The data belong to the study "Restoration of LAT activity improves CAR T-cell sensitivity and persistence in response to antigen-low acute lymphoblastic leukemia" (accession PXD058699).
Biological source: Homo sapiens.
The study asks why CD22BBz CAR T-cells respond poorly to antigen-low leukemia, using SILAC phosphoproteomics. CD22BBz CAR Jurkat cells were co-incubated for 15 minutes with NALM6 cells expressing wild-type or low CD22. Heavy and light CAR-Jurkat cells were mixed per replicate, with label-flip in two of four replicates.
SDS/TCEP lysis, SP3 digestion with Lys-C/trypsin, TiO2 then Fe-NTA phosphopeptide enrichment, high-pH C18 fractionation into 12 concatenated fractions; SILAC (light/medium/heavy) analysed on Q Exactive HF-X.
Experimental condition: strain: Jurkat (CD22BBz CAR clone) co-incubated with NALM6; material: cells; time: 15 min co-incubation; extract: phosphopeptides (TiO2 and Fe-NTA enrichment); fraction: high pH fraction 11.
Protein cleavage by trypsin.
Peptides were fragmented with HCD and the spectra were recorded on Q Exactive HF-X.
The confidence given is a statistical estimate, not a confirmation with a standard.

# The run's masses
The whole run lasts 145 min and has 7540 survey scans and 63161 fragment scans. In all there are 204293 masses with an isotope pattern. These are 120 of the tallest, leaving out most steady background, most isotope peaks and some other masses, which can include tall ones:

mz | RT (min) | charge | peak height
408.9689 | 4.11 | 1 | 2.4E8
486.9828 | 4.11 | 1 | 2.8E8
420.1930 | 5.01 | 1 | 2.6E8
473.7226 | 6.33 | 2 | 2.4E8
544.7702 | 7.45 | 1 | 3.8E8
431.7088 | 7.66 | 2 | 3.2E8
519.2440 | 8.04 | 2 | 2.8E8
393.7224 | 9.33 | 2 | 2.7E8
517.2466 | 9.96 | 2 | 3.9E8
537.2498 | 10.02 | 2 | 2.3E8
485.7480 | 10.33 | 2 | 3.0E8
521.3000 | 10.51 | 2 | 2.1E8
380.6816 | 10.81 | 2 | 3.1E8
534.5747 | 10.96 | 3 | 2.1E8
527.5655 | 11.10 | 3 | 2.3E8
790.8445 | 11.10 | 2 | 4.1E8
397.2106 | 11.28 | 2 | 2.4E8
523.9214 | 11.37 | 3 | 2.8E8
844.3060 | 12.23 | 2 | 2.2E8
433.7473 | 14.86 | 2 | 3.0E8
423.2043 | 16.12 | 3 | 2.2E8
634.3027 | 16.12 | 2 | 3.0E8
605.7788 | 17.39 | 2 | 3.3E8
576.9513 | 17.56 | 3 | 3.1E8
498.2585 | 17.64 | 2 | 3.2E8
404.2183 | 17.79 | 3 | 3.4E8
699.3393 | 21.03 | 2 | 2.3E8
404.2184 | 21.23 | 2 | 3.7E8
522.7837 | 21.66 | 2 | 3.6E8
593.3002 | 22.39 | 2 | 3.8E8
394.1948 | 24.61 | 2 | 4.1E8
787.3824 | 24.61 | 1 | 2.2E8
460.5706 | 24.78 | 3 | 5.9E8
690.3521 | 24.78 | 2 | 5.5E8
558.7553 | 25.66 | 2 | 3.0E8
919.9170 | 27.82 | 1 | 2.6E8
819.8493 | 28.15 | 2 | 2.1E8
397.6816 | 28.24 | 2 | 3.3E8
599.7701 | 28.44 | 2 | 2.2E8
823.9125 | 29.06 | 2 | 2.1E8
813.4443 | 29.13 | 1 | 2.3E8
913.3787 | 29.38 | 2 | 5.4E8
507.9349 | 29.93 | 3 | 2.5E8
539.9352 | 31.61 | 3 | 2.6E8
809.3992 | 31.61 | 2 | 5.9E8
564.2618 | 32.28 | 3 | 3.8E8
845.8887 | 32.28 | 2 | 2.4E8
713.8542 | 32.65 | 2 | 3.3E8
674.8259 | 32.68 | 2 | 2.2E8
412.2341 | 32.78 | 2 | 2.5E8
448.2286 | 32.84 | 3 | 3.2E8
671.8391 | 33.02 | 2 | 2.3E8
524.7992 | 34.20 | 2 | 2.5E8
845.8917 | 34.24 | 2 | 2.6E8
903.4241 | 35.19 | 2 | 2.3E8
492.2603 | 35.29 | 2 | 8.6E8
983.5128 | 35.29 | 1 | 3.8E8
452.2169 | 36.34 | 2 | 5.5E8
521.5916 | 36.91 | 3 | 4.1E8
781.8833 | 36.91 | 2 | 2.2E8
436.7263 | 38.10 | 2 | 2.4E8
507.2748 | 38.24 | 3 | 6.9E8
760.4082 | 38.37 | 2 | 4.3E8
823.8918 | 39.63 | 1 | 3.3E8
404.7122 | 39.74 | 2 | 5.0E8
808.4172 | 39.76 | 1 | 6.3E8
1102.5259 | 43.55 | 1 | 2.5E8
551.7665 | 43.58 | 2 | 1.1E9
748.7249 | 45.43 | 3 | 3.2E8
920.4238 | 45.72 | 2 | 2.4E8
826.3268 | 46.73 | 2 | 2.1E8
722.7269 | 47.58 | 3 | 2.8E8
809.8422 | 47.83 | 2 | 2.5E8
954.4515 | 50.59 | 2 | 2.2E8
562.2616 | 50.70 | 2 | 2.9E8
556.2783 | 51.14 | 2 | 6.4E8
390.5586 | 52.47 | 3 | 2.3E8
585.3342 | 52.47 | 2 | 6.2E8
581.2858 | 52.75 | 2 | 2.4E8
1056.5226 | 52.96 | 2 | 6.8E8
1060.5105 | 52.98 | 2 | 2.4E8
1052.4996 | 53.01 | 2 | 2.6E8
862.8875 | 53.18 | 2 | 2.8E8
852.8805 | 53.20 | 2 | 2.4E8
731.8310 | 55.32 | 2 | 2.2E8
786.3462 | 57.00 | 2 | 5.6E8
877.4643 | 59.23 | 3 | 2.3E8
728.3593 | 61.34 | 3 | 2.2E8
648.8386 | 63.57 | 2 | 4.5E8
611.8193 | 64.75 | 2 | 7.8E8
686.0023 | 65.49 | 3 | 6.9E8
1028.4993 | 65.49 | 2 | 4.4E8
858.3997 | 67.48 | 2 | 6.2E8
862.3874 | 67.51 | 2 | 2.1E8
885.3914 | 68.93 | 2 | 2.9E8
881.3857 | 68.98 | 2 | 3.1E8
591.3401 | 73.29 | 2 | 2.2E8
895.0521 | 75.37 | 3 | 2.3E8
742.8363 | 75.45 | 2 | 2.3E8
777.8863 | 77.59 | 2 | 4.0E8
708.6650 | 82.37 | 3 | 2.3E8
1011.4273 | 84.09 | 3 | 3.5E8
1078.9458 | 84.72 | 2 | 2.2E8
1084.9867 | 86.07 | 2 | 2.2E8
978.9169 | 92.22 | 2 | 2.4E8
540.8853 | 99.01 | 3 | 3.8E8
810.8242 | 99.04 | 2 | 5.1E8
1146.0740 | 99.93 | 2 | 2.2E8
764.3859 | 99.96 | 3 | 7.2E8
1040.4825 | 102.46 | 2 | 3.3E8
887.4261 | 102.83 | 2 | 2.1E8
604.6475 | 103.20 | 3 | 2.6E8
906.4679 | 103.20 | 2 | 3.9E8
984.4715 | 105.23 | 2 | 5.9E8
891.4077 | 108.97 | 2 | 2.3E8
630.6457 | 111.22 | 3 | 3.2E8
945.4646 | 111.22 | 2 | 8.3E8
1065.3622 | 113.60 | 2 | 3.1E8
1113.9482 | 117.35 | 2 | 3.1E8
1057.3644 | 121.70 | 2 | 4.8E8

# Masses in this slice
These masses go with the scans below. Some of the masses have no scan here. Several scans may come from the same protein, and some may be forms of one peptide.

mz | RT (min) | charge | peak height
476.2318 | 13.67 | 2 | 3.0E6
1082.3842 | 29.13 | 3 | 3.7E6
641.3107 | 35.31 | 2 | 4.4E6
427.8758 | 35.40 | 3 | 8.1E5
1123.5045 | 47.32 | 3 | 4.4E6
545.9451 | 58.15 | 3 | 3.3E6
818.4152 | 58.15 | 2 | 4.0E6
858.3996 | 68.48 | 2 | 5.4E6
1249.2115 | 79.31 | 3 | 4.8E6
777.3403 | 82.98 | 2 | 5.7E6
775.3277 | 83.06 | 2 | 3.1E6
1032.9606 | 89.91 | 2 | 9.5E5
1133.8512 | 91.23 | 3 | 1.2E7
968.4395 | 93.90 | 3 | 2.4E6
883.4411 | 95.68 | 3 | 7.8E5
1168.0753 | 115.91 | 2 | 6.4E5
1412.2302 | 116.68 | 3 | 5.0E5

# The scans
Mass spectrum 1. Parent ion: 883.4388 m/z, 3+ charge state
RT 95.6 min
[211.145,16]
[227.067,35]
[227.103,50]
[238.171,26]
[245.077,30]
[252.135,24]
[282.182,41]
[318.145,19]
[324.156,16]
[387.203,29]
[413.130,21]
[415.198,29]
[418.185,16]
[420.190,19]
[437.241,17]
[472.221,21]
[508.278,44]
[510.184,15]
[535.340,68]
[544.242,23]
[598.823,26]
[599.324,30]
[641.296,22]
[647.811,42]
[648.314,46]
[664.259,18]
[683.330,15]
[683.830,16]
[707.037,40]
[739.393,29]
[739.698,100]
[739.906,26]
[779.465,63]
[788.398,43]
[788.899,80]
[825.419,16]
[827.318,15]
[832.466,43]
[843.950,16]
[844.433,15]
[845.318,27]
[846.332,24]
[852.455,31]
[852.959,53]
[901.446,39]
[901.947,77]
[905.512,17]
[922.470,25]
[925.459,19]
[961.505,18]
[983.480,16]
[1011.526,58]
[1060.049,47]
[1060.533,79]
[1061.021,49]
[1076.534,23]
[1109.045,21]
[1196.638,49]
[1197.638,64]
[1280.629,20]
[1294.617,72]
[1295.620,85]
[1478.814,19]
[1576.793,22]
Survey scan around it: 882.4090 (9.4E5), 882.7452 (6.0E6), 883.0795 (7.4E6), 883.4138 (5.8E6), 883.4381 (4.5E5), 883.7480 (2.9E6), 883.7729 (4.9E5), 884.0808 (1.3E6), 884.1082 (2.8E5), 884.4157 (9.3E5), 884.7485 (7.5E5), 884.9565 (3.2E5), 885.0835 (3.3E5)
Sequences that fit:
1) VLR[+6.0201]PPGGGS[+79.9663]NFSLGFDEPTEQPVR[+6.0201] (35%)
2) VLR[+6.0201]PPGGGSNFS[+79.9663]LGFDEPTEQPVR[+6.0201] (25%)
Protein: Jupiter microtubule associated homolog 1 (JPT1, Q9UK76), if the peptide is right
Explained peaks (first sequence): 832.466 is y7, 961.505 is y8, 1076.534 is y9, 1280.629 is y11

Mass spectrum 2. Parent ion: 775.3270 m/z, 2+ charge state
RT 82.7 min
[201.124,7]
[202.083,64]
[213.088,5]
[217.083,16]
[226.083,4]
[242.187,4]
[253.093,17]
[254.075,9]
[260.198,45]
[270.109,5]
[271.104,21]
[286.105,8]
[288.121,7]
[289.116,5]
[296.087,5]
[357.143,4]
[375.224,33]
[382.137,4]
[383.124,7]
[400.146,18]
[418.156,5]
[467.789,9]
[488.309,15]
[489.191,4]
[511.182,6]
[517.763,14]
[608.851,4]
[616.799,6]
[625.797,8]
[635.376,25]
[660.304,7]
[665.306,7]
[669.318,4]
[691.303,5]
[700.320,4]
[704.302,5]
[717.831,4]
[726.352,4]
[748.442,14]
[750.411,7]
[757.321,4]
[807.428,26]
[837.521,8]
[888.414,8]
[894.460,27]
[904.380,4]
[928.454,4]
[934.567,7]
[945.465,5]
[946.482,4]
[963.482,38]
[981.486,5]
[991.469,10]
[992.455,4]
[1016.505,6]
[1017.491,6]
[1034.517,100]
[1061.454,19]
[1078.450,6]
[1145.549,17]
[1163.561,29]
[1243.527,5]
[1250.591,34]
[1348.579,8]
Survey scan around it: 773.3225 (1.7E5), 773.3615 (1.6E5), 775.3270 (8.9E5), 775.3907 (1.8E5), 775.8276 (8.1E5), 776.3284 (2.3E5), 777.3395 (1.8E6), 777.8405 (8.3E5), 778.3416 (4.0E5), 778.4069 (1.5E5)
Sequences that fit:
1) NSSEAS[+79.9663]SGDFLDLK (98%)
Protein: Jupiter microtubule associated homolog 1 (JPT1, Q9UK76)
Explained peaks: 202.083 is b2, 217.083 is SE internal, 242.187 is y2-H2O, 260.198 is y2, 270.109 is SEA-H2O internal, 271.104 is b3-H2O, 288.121 is SEA internal, 289.116 is b3, 375.224 is y3, 400.146 is b4-H2O, 418.156 is b4, 488.309 is y4, 489.191 is b5, 517.763 is y10-H3PO4^2, 625.797 is y12-H3PO4^2, 635.376 is y5, 669.318 is y13-H3PO4^2, 750.411 is y6, 807.428 is y7, 894.460 is y8, 963.482 is y9-H3PO4, 1034.517 is y10-H3PO4, 1061.454 is y9, 1163.561 is y11-H3PO4, 1243.527 is y11-H2O, 1250.591 is y12-H3PO4, 1348.579 is y12

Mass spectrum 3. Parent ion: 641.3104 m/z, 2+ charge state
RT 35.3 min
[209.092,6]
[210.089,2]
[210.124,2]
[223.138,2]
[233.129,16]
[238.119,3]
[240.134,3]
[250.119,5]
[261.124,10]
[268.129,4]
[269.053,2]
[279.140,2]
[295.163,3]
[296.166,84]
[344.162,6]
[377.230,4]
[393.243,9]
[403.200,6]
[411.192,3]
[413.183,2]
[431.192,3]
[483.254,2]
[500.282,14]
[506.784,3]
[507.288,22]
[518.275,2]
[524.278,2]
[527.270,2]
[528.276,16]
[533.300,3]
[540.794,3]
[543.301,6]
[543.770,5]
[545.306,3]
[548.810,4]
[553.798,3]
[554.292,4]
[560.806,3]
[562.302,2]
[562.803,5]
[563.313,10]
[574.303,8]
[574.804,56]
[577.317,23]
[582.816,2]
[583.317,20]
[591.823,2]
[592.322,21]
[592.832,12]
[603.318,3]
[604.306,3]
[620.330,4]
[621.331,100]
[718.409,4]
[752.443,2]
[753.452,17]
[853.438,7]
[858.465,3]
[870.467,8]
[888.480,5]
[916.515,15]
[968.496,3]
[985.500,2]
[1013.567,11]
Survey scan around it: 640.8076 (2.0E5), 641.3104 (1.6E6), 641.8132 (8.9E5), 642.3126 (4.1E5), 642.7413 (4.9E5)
Sequences that fit:
1) ST[+79.9663]PYK[+4.0251]PIDDR[+6.0201] (85%)
2) S[+79.9663]TPYK[+4.0251]PIDDR[+6.0201] (10%)
Protein: ATPase family gene 2 protein homolog A (AFG2A, Q8NB90)
Explained peaks (first sequence): 233.129 is PY-CO internal, 261.124 is PY internal, 268.129 is b3-H3PO4, 269.053 is b2, 279.140 is y2-NH3, 296.166 is y2, 377.230 is y6^2, 393.243 is PYK[+4.0251] internal, 411.192 is y3, 431.192 is b4-H3PO4, 507.288 is y8^2, 524.278 is y4, 548.810 is y9-H3PO4^2, 563.313 is b5-H3PO4, 592.322 is precursor-H3PO4^2, 603.318 is y5-H2O, 604.306 is y5-NH3, 621.331 is y5, 718.409 is PYK[+4.0251]PID internal, 753.452 is y6, 888.480 is b8-H3PO4, 916.515 is y7, 1013.567 is y8

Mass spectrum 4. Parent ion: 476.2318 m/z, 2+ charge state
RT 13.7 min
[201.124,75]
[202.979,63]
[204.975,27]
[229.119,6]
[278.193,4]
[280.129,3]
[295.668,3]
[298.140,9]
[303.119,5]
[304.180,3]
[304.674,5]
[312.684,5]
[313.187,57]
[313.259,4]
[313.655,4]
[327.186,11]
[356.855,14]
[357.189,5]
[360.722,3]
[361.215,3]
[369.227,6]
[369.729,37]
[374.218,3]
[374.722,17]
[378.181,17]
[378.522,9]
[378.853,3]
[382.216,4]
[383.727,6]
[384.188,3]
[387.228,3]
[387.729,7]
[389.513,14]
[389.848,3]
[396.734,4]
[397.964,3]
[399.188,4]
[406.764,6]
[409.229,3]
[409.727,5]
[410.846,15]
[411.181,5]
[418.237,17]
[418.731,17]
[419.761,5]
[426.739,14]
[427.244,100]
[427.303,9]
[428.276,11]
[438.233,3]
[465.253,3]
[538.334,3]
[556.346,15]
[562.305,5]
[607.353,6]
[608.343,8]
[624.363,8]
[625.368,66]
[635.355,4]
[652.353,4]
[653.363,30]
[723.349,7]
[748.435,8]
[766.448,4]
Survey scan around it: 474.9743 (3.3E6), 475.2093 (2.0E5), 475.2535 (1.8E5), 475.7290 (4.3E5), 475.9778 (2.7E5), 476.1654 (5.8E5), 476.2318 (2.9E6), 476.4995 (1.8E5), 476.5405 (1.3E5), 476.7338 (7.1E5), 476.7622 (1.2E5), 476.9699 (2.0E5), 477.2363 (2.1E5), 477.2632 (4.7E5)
Sequences that fit:
1) DIS[+79.9663]ENK[+4.0251]R[+6.0201] (50%)
2) DLS[+79.9663]ENK[+4.0251]R[+6.0201] (50%)
Protein: Heat shock cognate 71 kDa protein (HSPA8, P11142) (or a close relative)
Explained peaks (first sequence): 201.124 is a2, 229.119 is b2, 298.140 is b3-H3PO4, 313.187 is y5-H3PO4^2, 313.259 is y2, 369.729 is y6-H3PO4^2, 427.244 is precursor-H3PO4^2, 427.303 is y3, 538.334 is y4-H2O, 556.346 is y4, 625.368 is y5-H3PO4, 723.349 is y5

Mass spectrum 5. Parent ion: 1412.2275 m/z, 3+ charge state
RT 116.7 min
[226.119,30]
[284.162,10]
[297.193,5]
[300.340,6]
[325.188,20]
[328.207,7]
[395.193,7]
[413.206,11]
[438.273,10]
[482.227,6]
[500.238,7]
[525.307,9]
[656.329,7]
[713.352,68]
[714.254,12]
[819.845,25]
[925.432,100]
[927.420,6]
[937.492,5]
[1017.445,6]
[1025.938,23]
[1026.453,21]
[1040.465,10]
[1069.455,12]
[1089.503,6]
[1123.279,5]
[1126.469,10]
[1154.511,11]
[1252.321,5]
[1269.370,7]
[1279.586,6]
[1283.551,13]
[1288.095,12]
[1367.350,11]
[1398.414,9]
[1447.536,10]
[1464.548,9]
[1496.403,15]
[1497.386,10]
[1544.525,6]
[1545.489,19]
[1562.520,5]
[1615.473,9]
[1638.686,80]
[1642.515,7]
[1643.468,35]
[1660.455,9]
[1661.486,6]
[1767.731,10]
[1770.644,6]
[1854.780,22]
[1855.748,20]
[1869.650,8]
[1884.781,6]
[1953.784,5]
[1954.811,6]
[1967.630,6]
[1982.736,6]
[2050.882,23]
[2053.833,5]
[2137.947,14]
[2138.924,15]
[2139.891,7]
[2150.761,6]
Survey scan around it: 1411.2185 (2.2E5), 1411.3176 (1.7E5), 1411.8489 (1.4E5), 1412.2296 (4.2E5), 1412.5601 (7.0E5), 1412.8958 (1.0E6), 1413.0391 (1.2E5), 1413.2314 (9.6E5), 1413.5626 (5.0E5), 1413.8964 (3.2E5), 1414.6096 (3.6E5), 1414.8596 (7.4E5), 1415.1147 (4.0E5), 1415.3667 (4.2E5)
Sequences that fit:
1) QYDFHS[+79.9663]S[+79.9663]DEDEFPQVLSPVSEPEEENDPDGPC[+57.0215]AFR[+6.0201] (55%)
2) QY[+79.9663]DFHS[+79.9663]SDEDEFPQVLSPVSEPEEENDPDGPC[+57.0215]AFR[+6.0201] (20%)
3) QY[+79.9663]DFHSS[+79.9663]DEDEFPQVLSPVSEPEEENDPDGPC[+57.0215]AFR[+6.0201] (10%)
Protein: Enhancer of polycomb homolog 2 (EPC2, Q52LR7)
Explained peaks (first sequence): 226.119 is PQ internal, 284.162 is SPV internal, 325.188 is PQV internal, 328.207 is y2, 413.206 is PVSE internal, 438.273 is PQVL internal, 525.307 is PQVLS internal, 656.329 is y5, 713.352 is y6, 819.845 is y14^2, 925.432 is y8, 1017.445 is y18-NH3^2, 1025.938 is y18^2, 1040.465 is y9, 1069.455 is y19^2, 1123.279 is b8-NH3, 1154.511 is y10, 1252.321 is b9-NH3, 1269.370 is b9, 1279.586 is y23-NH3^2, 1283.551 is y11, 1288.095 is y23^2, 1367.350 is b10-NH3, 1496.403 is b11-NH3, 1562.520 is b12-H3PO4, 1638.686 is y14, 1643.468 is b12-NH3, 1660.455 is b12, 1767.731 is y15, 1854.780 is y16, 1953.784 is y17, 1967.630 is b15-NH3, 2050.882 is y18, 2053.833 is y34^2, 2137.947 is y19

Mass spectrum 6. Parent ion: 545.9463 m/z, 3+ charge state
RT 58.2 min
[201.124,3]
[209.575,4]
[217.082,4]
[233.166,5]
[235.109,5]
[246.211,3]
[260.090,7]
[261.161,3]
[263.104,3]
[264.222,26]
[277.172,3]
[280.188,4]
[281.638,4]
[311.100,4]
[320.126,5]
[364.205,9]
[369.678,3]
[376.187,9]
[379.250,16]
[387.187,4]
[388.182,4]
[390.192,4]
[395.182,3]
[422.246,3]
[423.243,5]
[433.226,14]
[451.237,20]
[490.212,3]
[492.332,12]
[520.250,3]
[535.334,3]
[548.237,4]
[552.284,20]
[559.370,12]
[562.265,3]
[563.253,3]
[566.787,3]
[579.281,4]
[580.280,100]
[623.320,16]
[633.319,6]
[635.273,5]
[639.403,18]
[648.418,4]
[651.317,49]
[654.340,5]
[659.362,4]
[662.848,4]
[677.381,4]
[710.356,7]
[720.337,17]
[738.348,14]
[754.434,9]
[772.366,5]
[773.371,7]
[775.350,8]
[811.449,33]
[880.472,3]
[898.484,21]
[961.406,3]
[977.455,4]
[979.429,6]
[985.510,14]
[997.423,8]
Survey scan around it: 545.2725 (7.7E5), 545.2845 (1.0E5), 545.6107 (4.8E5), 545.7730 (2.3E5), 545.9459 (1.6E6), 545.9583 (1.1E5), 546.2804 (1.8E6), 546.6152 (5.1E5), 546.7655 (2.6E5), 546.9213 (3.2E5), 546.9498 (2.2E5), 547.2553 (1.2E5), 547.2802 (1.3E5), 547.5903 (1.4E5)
Sequences that fit:
1) R[+6.0201]NSSEASSGDFLDLK[+4.0251] (99%)
Protein: Jupiter microtubule associated homolog 1 (JPT1, Q9UK76)
Explained peaks: 217.082 is SE internal, 233.166 is FL-CO internal, 235.109 is DF-CO internal, 246.211 is y2-H2O, 260.090 is SGD internal, 261.161 is FL internal, 263.104 is DF internal, 264.222 is y2, 277.172 is b2, 281.638 is b5-H2O^2, 320.126 is GDF internal, 364.205 is b3, 369.678 is b7^2, 376.187 is DFL internal, 379.250 is y3, 423.243 is a4, 433.226 is b4-H2O, 451.237 is b4, 490.212 is b10-H2O^2, 492.332 is y4, 552.284 is a5, 562.265 is b5-H2O, 563.253 is b5-NH3, 580.280 is b5, 623.320 is a6, 639.403 is y5, 651.317 is b6, 710.356 is a7, 720.337 is b7-H2O, 738.348 is b7, 754.434 is y6, 811.449 is y7, 880.472 is y8-H2O, 898.484 is y8, 979.429 is b10-H2O, 985.510 is y9, 997.423 is b10

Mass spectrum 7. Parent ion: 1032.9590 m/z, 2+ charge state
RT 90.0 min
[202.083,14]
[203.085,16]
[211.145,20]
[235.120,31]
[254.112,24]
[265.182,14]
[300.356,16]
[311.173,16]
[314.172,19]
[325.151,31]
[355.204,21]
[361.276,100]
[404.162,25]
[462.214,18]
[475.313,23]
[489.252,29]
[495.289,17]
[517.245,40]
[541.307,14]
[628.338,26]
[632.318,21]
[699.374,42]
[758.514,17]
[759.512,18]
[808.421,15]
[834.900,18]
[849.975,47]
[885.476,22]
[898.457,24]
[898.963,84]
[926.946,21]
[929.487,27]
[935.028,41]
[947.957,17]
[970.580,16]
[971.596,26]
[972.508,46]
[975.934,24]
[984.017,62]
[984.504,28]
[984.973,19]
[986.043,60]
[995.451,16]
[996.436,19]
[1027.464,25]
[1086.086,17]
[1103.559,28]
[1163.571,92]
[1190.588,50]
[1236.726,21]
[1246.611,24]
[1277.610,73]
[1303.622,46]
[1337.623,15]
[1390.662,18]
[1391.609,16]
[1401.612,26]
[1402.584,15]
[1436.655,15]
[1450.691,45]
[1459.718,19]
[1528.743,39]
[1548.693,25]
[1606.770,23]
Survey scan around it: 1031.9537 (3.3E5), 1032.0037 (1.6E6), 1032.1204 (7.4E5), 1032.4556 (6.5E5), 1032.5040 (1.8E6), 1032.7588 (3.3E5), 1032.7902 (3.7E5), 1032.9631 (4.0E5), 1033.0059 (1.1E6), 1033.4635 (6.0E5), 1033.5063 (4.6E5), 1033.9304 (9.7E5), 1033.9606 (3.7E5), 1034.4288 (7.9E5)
Sequences that fit:
1) MASNIFGT[+79.9663]PEENQASWAK[+4.0251] (90%)
Protein: Jupiter microtubule associated homolog 1 (JPT1, Q9UK76)
Explained peaks: 203.085 is b2, 404.162 is b4, 489.252 is a5, 495.289 is y4, 517.245 is b5, 808.421 is y7, 1163.571 is y10, 1246.611 is y11-H3PO4, 1303.622 is y12-H3PO4, 1401.612 is y12, 1450.691 is y13-H3PO4, 1548.693 is y13

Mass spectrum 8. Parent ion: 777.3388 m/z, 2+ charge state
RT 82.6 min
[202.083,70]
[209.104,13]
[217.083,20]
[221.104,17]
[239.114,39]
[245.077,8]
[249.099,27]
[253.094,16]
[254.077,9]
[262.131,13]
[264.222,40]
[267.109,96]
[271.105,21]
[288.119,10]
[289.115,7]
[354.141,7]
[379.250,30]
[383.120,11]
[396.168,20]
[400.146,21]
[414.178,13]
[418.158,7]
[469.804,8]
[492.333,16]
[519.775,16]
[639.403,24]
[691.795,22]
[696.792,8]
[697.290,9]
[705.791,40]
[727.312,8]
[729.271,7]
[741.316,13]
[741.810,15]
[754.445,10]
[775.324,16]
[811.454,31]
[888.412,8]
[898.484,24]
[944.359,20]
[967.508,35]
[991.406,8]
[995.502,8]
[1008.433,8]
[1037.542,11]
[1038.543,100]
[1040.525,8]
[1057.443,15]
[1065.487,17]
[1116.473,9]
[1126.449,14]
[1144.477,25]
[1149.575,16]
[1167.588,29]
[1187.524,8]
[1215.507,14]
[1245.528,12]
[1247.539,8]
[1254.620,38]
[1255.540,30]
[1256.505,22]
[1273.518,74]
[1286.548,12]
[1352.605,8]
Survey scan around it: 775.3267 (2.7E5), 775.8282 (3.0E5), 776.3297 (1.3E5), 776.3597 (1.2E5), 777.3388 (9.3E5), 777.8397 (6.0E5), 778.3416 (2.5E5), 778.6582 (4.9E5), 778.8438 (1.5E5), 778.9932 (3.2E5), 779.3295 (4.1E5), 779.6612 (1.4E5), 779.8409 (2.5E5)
Relative to scan 2, this peptide measures about 4.02 Da heavier. Shared peaks include scan 2's b2, b3 and b4. Moved by the same mass: that scan's y2 to 264.222, y3 to 379.250, y4 to 492.333, y5 to 639.403, y7 to 811.454.
Sequences that fit:
1) NSSEAS[+79.9663]SGDFLDLK[+4.0251] (98%)
Protein: Jupiter microtubule associated homolog 1 (JPT1, Q9UK76)
Explained peaks: 202.083 is b2, 217.083 is SE internal, 264.222 is y2, 271.105 is b3-H2O, 288.119 is SEA internal, 289.115 is b3, 379.250 is y3, 400.146 is b4-H2O, 418.158 is b4, 492.333 is y4, 519.775 is y10-H3PO4^2, 639.403 is y5, 811.454 is y7, 898.484 is y8, 967.508 is y9-H3PO4, 1038.543 is y10-H3PO4, 1065.487 is y9, 1167.588 is y11-H3PO4, 1254.620 is y12-H3PO4, 1352.605 is y12

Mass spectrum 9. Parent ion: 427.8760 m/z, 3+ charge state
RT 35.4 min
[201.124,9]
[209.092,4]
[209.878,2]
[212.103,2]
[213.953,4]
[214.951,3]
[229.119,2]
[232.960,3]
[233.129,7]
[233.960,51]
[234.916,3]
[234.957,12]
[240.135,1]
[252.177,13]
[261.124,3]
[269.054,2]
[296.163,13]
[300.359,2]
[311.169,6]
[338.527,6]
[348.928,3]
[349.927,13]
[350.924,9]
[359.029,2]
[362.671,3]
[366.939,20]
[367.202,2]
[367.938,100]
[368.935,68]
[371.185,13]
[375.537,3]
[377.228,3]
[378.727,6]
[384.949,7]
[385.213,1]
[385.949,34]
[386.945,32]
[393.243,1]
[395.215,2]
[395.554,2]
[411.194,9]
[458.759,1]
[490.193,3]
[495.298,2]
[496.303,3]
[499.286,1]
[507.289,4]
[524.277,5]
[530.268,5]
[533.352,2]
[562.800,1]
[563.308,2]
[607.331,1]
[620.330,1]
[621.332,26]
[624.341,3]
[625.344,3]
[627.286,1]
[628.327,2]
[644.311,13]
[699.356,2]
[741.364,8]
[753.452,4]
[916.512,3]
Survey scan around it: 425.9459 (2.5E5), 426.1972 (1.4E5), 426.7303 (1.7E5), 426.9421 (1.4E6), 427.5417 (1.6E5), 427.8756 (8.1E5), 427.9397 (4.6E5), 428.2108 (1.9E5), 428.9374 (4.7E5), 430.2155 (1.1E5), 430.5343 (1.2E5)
Sequences that fit:
1) S[+79.9663]TPYK[+4.0251]PIDDR[+6.0201] (45%)
2) ST[+79.9663]PYK[+4.0251]PIDDR[+6.0201] (45%)
Protein: ATPase family gene 2 protein homolog A (AFG2A, Q8NB90)
Explained peaks (first sequence): 269.054 is b2, 296.163 is y2, 311.169 is y5^2, 338.527 is y8^3, 377.228 is y6^2, 395.215 is precursor-H3PO4^3, 411.194 is y3, 458.759 is y7^2, 507.289 is y8^2, 524.277 is y4, 563.308 is b5-H3PO4, 621.332 is y5, 753.452 is y6, 916.512 is y7

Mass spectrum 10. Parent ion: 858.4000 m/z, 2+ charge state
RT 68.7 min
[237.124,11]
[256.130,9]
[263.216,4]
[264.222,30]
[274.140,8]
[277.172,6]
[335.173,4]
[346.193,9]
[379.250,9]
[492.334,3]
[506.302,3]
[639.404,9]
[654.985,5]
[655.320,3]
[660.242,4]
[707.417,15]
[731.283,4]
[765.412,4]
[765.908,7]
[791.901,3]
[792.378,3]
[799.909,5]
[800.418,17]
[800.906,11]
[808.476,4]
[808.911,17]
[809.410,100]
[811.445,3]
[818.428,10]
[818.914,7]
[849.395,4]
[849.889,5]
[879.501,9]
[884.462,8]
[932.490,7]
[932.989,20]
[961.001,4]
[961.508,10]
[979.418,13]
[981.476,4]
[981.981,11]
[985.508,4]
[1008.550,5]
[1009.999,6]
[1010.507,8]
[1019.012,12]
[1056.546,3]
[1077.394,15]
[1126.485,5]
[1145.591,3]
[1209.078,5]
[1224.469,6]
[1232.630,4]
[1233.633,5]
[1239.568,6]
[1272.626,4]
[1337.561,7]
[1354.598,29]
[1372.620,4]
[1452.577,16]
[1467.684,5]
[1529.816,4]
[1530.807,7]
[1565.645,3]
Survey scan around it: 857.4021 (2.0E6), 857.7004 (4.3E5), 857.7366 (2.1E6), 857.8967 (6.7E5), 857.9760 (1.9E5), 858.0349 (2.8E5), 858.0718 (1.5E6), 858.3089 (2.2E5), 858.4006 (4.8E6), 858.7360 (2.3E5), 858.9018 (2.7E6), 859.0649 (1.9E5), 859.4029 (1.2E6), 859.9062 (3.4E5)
Relative to scan 6, this peptide measures about 79.97 Da heavier. The peaks in common include scan 6's b2, y2, y3, y4, y5, y7 and y9. Moved by the same mass: that scan's b5 to 660.242, b6 to 731.283, b10 to 1077.394.
Sequences that fit:
1) R[+6.0201]NS[+79.9663]SEASSGDFLDLK[+4.0251] (95%)
Protein: Jupiter microtubule associated homolog 1 (JPT1, Q9UK76)
Explained peaks: 264.222 is y2, 277.172 is b2, 346.193 is b3-H3PO4, 379.250 is y3, 492.334 is y4, 639.404 is y5, 660.242 is b5, 731.283 is b6, 809.410 is precursor-H3PO4^2, 811.445 is y7, 849.395 is precursor-H2O^2, 849.889 is precursor-NH3^2, 979.418 is b10-H3PO4, 985.508 is y9, 1056.546 is y10, 1077.394 is b10, 1126.485 is b11-H3PO4, 1224.469 is b11, 1239.568 is b12-H3PO4, 1272.626 is y12, 1337.561 is b12, 1354.598 is b13-H3PO4, 1452.577 is b13, 1467.684 is b14-H3PO4, 1565.645 is b14

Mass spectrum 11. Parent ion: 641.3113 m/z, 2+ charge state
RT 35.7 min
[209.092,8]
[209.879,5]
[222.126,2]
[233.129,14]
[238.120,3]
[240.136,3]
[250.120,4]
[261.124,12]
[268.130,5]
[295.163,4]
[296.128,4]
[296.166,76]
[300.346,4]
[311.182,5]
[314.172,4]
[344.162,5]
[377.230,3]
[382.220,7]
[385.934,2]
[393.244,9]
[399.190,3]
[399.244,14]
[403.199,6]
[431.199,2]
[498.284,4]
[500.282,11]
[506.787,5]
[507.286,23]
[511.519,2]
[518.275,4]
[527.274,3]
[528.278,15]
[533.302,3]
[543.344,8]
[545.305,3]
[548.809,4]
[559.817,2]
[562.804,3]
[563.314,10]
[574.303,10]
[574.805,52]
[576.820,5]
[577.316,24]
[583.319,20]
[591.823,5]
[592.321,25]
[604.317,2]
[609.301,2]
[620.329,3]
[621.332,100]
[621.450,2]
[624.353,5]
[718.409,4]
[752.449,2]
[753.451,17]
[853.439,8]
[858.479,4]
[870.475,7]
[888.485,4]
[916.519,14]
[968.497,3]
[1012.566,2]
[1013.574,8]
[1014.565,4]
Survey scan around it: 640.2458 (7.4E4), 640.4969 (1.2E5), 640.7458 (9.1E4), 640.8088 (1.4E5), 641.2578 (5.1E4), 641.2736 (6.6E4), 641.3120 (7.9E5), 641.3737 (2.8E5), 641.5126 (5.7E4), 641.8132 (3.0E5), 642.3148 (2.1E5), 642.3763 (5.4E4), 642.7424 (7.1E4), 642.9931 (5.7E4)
The same precursor as scan 3 and at about the same time. Shared peaks include that scan's y2, y5, y6, y6^2, y7, y8 and y8^2.
Sequences that fit:
1) ST[+79.9663]PYK[+4.0251]PIDDR[+6.0201] (85%)
2) S[+79.9663]TPYK[+4.0251]PIDDR[+6.0201] (10%)
Protein: ATPase family gene 2 protein homolog A (AFG2A, Q8NB90)
Explained peaks (first sequence): 233.129 is PY-CO internal, 261.124 is PY internal, 268.130 is b3-H3PO4, 296.166 is y2, 377.230 is y6^2, 393.244 is PYK[+4.0251] internal, 431.199 is b4-H3PO4, 498.284 is y8-H2O^2, 507.286 is y8^2, 548.809 is y9-H3PO4^2, 563.314 is b5-H3PO4, 592.321 is precursor-H3PO4^2, 621.332 is y5, 718.409 is PYK[+4.0251]PID internal, 753.451 is y6, 888.485 is b8-H3PO4, 916.519 is y7, 1013.574 is y8

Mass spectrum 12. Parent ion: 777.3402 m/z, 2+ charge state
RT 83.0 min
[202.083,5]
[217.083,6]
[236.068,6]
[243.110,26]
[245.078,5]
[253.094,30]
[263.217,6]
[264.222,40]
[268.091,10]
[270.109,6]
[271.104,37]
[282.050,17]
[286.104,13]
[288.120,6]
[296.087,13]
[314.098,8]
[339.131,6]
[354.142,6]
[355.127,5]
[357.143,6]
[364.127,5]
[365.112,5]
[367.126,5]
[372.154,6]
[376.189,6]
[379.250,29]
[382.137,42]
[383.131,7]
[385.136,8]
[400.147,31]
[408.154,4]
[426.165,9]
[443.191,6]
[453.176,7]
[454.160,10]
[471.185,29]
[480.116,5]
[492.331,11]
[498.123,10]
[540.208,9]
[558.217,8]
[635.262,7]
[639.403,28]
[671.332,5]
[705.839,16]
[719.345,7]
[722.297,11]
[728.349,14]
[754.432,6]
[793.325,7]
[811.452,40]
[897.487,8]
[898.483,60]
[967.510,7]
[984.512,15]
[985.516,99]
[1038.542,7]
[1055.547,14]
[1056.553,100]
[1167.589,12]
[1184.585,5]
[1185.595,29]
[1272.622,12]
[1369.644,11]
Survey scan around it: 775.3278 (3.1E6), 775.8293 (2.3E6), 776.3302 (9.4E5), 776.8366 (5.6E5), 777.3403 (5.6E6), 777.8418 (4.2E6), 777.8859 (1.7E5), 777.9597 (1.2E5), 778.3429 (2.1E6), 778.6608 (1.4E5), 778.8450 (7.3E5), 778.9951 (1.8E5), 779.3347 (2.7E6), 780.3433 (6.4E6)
The same precursor as scan 8 and at about the same time. A modification may sit on another residue here, which would move the fragments between the two sites. Recurring here: that scan's y2, y3, y4, y5, y7 and y8.
Sequences that fit:
1) NS[+79.9663]SEASSGDFLDLK[+4.0251] (95%)
Protein: Jupiter microtubule associated homolog 1 (JPT1, Q9UK76)
Explained peaks: 217.083 is SE internal, 264.222 is y2, 270.109 is SEA-H2O internal, 271.104 is b3-H3PO4, 282.050 is b2, 288.120 is SEA internal, 376.189 is DFL internal, 379.250 is y3, 400.147 is b4-H3PO4, 471.185 is b5-H3PO4, 480.116 is b4-H2O, 492.331 is y4, 498.123 is b4, 558.217 is b6-H3PO4, 639.403 is y5, 671.332 is y13-H3PO4^2, 728.349 is precursor-H3PO4^2, 754.432 is y6, 811.452 is y7, 898.483 is y8, 967.510 is y9-H2O, 985.516 is y9, 1038.542 is y10-H2O, 1056.553 is y10, 1167.589 is y11-H2O, 1185.595 is y11, 1272.622 is y12

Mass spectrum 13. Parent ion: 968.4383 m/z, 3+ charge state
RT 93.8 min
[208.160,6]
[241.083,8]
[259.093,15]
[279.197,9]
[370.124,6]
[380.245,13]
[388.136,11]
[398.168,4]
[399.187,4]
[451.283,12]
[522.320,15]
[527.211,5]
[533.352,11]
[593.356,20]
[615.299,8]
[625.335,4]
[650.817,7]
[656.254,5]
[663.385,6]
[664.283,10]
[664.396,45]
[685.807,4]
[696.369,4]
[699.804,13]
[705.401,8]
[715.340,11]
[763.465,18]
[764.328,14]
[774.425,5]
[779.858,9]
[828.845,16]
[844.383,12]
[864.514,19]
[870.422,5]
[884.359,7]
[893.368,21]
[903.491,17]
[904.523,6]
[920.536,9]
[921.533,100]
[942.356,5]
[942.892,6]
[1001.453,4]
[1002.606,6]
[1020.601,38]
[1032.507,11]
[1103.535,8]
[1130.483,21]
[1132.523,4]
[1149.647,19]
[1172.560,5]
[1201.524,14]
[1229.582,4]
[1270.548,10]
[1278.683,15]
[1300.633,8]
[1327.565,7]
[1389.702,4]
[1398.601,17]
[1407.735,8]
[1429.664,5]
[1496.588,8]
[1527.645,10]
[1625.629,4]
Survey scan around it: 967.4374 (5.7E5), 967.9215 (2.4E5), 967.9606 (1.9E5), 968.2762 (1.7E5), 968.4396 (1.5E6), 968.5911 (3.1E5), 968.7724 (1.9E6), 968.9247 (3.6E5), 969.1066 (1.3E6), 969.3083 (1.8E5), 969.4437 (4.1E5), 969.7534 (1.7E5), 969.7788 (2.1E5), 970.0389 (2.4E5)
Sequences that fit:
1) AISVR[+6.0201]GDS[+79.9663]EEAS[+79.9663]GAEEEVGTVAAAATAGK[+4.0251] (98%)
Protein: Sal-like protein 2 (SALL2, Q9Y467)
Explained peaks: 208.160 is y2, 241.083 is EE-H2O internal, 259.093 is EE internal, 279.197 is y3, 370.124 is EEE-H2O internal, 380.245 is y4, 388.136 is EEE internal, 451.283 is y5, 522.320 is y6, 533.352 is b5, 593.356 is y7, 664.283 is b13-H3PO4^2, 664.396 is y8, 699.804 is b14-H3PO4^2, 705.401 is b7, 763.465 is y9, 764.328 is b15-H3PO4^2, 774.425 is b8-H3PO4, 828.845 is b16-H3PO4^2, 864.514 is y10, 893.368 is b17-H3PO4^2, 921.533 is y11, 942.356 is b17^2, 1001.453 is b9, 1020.601 is y12, 1032.507 is b10-H3PO4, 1103.535 is b11-H3PO4, 1130.483 is b10, 1149.647 is y13, 1201.524 is b11, 1270.548 is b12-H3PO4, 1278.683 is y14, 1327.565 is b13-H3PO4, 1398.601 is b14-H3PO4, 1407.735 is y15, 1496.588 is b14, 1527.645 is b15-H3PO4, 1625.629 is b15

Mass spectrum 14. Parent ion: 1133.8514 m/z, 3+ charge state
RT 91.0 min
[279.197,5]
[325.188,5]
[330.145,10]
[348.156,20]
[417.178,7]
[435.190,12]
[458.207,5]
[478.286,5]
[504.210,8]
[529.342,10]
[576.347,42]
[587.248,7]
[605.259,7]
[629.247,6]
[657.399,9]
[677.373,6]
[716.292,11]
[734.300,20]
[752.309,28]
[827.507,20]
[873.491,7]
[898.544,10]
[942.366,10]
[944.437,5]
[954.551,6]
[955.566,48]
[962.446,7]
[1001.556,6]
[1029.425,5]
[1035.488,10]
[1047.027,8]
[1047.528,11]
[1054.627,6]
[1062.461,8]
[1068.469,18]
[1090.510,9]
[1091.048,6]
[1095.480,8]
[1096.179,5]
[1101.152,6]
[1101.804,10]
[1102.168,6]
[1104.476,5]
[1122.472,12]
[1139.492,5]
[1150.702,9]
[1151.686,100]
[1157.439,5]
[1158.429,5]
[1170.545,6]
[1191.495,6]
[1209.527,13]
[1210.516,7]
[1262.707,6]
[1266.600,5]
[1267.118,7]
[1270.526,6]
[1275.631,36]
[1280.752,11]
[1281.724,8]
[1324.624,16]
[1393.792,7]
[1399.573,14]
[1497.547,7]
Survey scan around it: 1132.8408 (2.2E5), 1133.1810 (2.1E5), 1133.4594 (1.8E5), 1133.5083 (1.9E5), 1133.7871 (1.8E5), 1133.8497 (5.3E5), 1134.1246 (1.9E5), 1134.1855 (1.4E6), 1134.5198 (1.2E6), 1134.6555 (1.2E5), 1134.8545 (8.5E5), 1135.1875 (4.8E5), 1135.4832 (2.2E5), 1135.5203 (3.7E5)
Sequences that fit:
1) SPYSSTEPLC[+57.0215]SPSES[+79.9663]DSDLEPVGAGIQHLQK[+4.0251] (30%)
2) SPYSSTEPLC[+57.0215]SPSESDS[+79.9663]DLEPVGAGIQHLQK[+4.0251] (25%)
3) SPYSSTEPLC[+57.0215]S[+79.9663]PSESDSDLEPVGAGIQHLQK[+4.0251] (20%)
4) SPYSSTEPLC[+57.0215]SPS[+79.9663]ESDSDLEPVGAGIQHLQK[+4.0251] (20%)
Protein: Protein PIMREG (PIMREG, Q9BSJ6)
Explained peaks (first sequence): 279.197 is y2, 325.188 is PVGA internal, 330.145 is b3-H2O, 348.156 is b3, 417.178 is b4-H2O, 435.190 is b4, 458.207 is PLC[+57.0215]S internal, 478.286 is y9^2, 504.210 is b5-H2O, 529.342 is y4, 576.347 is y11^2, 605.259 is b6-H2O, 657.399 is y5, 734.300 is b7-H2O, 752.309 is b7, 827.507 is y7, 898.544 is y8, 944.437 is b9-H2O, 955.566 is y9, 962.446 is b9, 1047.027 is y20-H3PO4^2, 1047.528 is y20-H3PO4^2 M+1, 1054.627 is y10, 1104.476 is b10-H2O, 1122.472 is b10, 1151.686 is y11, 1170.545 is y22-H3PO4^2, 1191.495 is b11-H2O, 1209.527 is b11, 1262.707 is y12-H2O, 1275.631 is y24-H3PO4^2, 1324.624 is y24^2, 1393.792 is y13

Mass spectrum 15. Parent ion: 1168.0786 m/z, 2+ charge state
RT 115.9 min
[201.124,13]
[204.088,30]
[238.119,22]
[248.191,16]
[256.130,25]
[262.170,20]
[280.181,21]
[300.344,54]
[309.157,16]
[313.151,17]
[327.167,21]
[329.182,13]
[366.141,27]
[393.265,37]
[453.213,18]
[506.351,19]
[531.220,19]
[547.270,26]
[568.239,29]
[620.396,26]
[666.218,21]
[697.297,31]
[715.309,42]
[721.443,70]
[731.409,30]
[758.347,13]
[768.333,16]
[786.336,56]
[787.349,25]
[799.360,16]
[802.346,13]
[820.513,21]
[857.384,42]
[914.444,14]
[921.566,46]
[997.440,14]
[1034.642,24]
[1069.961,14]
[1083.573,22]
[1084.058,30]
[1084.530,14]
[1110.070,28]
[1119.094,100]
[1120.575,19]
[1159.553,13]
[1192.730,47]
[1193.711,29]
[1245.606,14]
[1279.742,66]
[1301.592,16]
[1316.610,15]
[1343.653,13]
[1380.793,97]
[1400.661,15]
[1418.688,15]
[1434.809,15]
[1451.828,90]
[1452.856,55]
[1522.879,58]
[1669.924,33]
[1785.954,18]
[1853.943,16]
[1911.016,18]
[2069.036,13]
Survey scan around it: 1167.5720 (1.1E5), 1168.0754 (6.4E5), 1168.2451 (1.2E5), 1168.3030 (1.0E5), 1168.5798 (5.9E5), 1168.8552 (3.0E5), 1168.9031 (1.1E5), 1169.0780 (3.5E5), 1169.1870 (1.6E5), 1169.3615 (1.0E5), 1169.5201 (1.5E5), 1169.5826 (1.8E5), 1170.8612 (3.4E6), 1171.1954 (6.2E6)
Sequences that fit:
1) APSAGS[+79.9663]DFAATSGTLTVTNLLEK[+4.0251] (98%)
Protein: ATPase family gene 2 protein homolog A (AFG2A, Q8NB90)
Explained peaks: 201.124 is TV internal, 238.119 is b3-H2O, 256.130 is b3, 262.170 is y2-H2O, 280.181 is y2, 309.157 is b4-H2O, 313.151 is PSAG internal, 327.167 is b4, 329.182 is TNL internal, 393.265 is y3, 453.213 is b6-H3PO4, 506.351 is y4, 568.239 is b7-H3PO4, 620.396 is y5, 666.218 is b7, 715.309 is b8-H3PO4, 721.443 is y6, 786.336 is b9-H3PO4, 820.513 is y7, 857.384 is b10-H3PO4, 921.566 is y8, 1034.642 is y9, 1083.573 is y22-H3PO4^2, 1119.094 is precursor-H3PO4^2, 1159.553 is precursor-NH3^2, 1192.730 is y11, 1279.742 is y12, 1316.610 is b15-H3PO4, 1380.793 is y13, 1434.809 is y14-NH3, 1451.828 is y14, 1522.879 is y15, 1669.924 is y16, 1911.016 is y19-H3PO4

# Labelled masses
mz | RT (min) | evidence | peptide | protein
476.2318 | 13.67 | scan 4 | DIS[+79.9663]ENK[+4.0251]R[+6.0201] (I or L uncertain) | HSPA8 (or a close relative)
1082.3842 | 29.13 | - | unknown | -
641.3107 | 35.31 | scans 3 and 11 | ST[+79.9663]PYK[+4.0251]PIDDR[+6.0201] (site uncertain) | AFG2A
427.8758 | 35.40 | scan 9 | S[+79.9663]TPYK[+4.0251]PIDDR[+6.0201] (site uncertain) | AFG2A
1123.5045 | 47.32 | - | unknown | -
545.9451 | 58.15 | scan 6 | R[+6.0201]NSSEASSGDFLDLK[+4.0251] | JPT1
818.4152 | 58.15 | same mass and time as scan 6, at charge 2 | R[+6.0201]NSSEASSGDFLDLK[+4.0251] | JPT1
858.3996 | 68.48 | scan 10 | R[+6.0201]NS[+79.9663]SEASSGDFLDLK[+4.0251] | JPT1
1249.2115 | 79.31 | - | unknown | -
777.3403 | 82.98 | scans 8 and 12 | NSSEAS[+79.9663]SGDFLDLK[+4.0251] | JPT1
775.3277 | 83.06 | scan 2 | NSSEAS[+79.9663]SGDFLDLK | JPT1
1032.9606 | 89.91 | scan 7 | MASNIFGT[+79.9663]PEENQASWAK[+4.0251] | JPT1
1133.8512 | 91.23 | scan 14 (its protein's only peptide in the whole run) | SPYSSTEPLC[+57.0215]SPSES[+79.9663]DSDLEPVGAGIQHLQK[+4.0251] (site uncertain) | PIMREG (rests on one peptide)
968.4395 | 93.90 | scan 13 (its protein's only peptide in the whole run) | AISVR[+6.0201]GDS[+79.9663]EEAS[+79.9663]GAEEEVGTVAAAATAGK[+4.0251] | SALL2 (rests on one peptide)
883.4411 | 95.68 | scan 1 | VLR[+6.0201]PPGGGS[+79.9663]NFSLGFDEPTEQPVR[+6.0201] (only a guess) | JPT1, if the peptide is right
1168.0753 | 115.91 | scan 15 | APSAGS[+79.9663]DFAATSGTLTVTNLLEK[+4.0251] | AFG2A
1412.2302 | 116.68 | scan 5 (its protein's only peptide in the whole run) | QYDFHS[+79.9663]S[+79.9663]DEDEFPQVLSPVSEPEEENDPDGPC[+57.0215]AFR[+6.0201] (site uncertain) | EPC2 (rests on one peptide)

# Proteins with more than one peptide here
- Scans 2, 6, 7, 8, 10 and 12: 3 peptides of Jupiter microtubule associated homolog 1 (JPT1, Q9UK76). These scans cover residues 47-64 and 85-99 of its 154 residues. Scan 1 may belong here too.
- Scans 3, 9, 11 and 15: 2 peptides of ATPase family gene 2 protein homolog A (AFG2A, Q8NB90). These scans cover residues 32-54 and 250-259 of its 893 residues.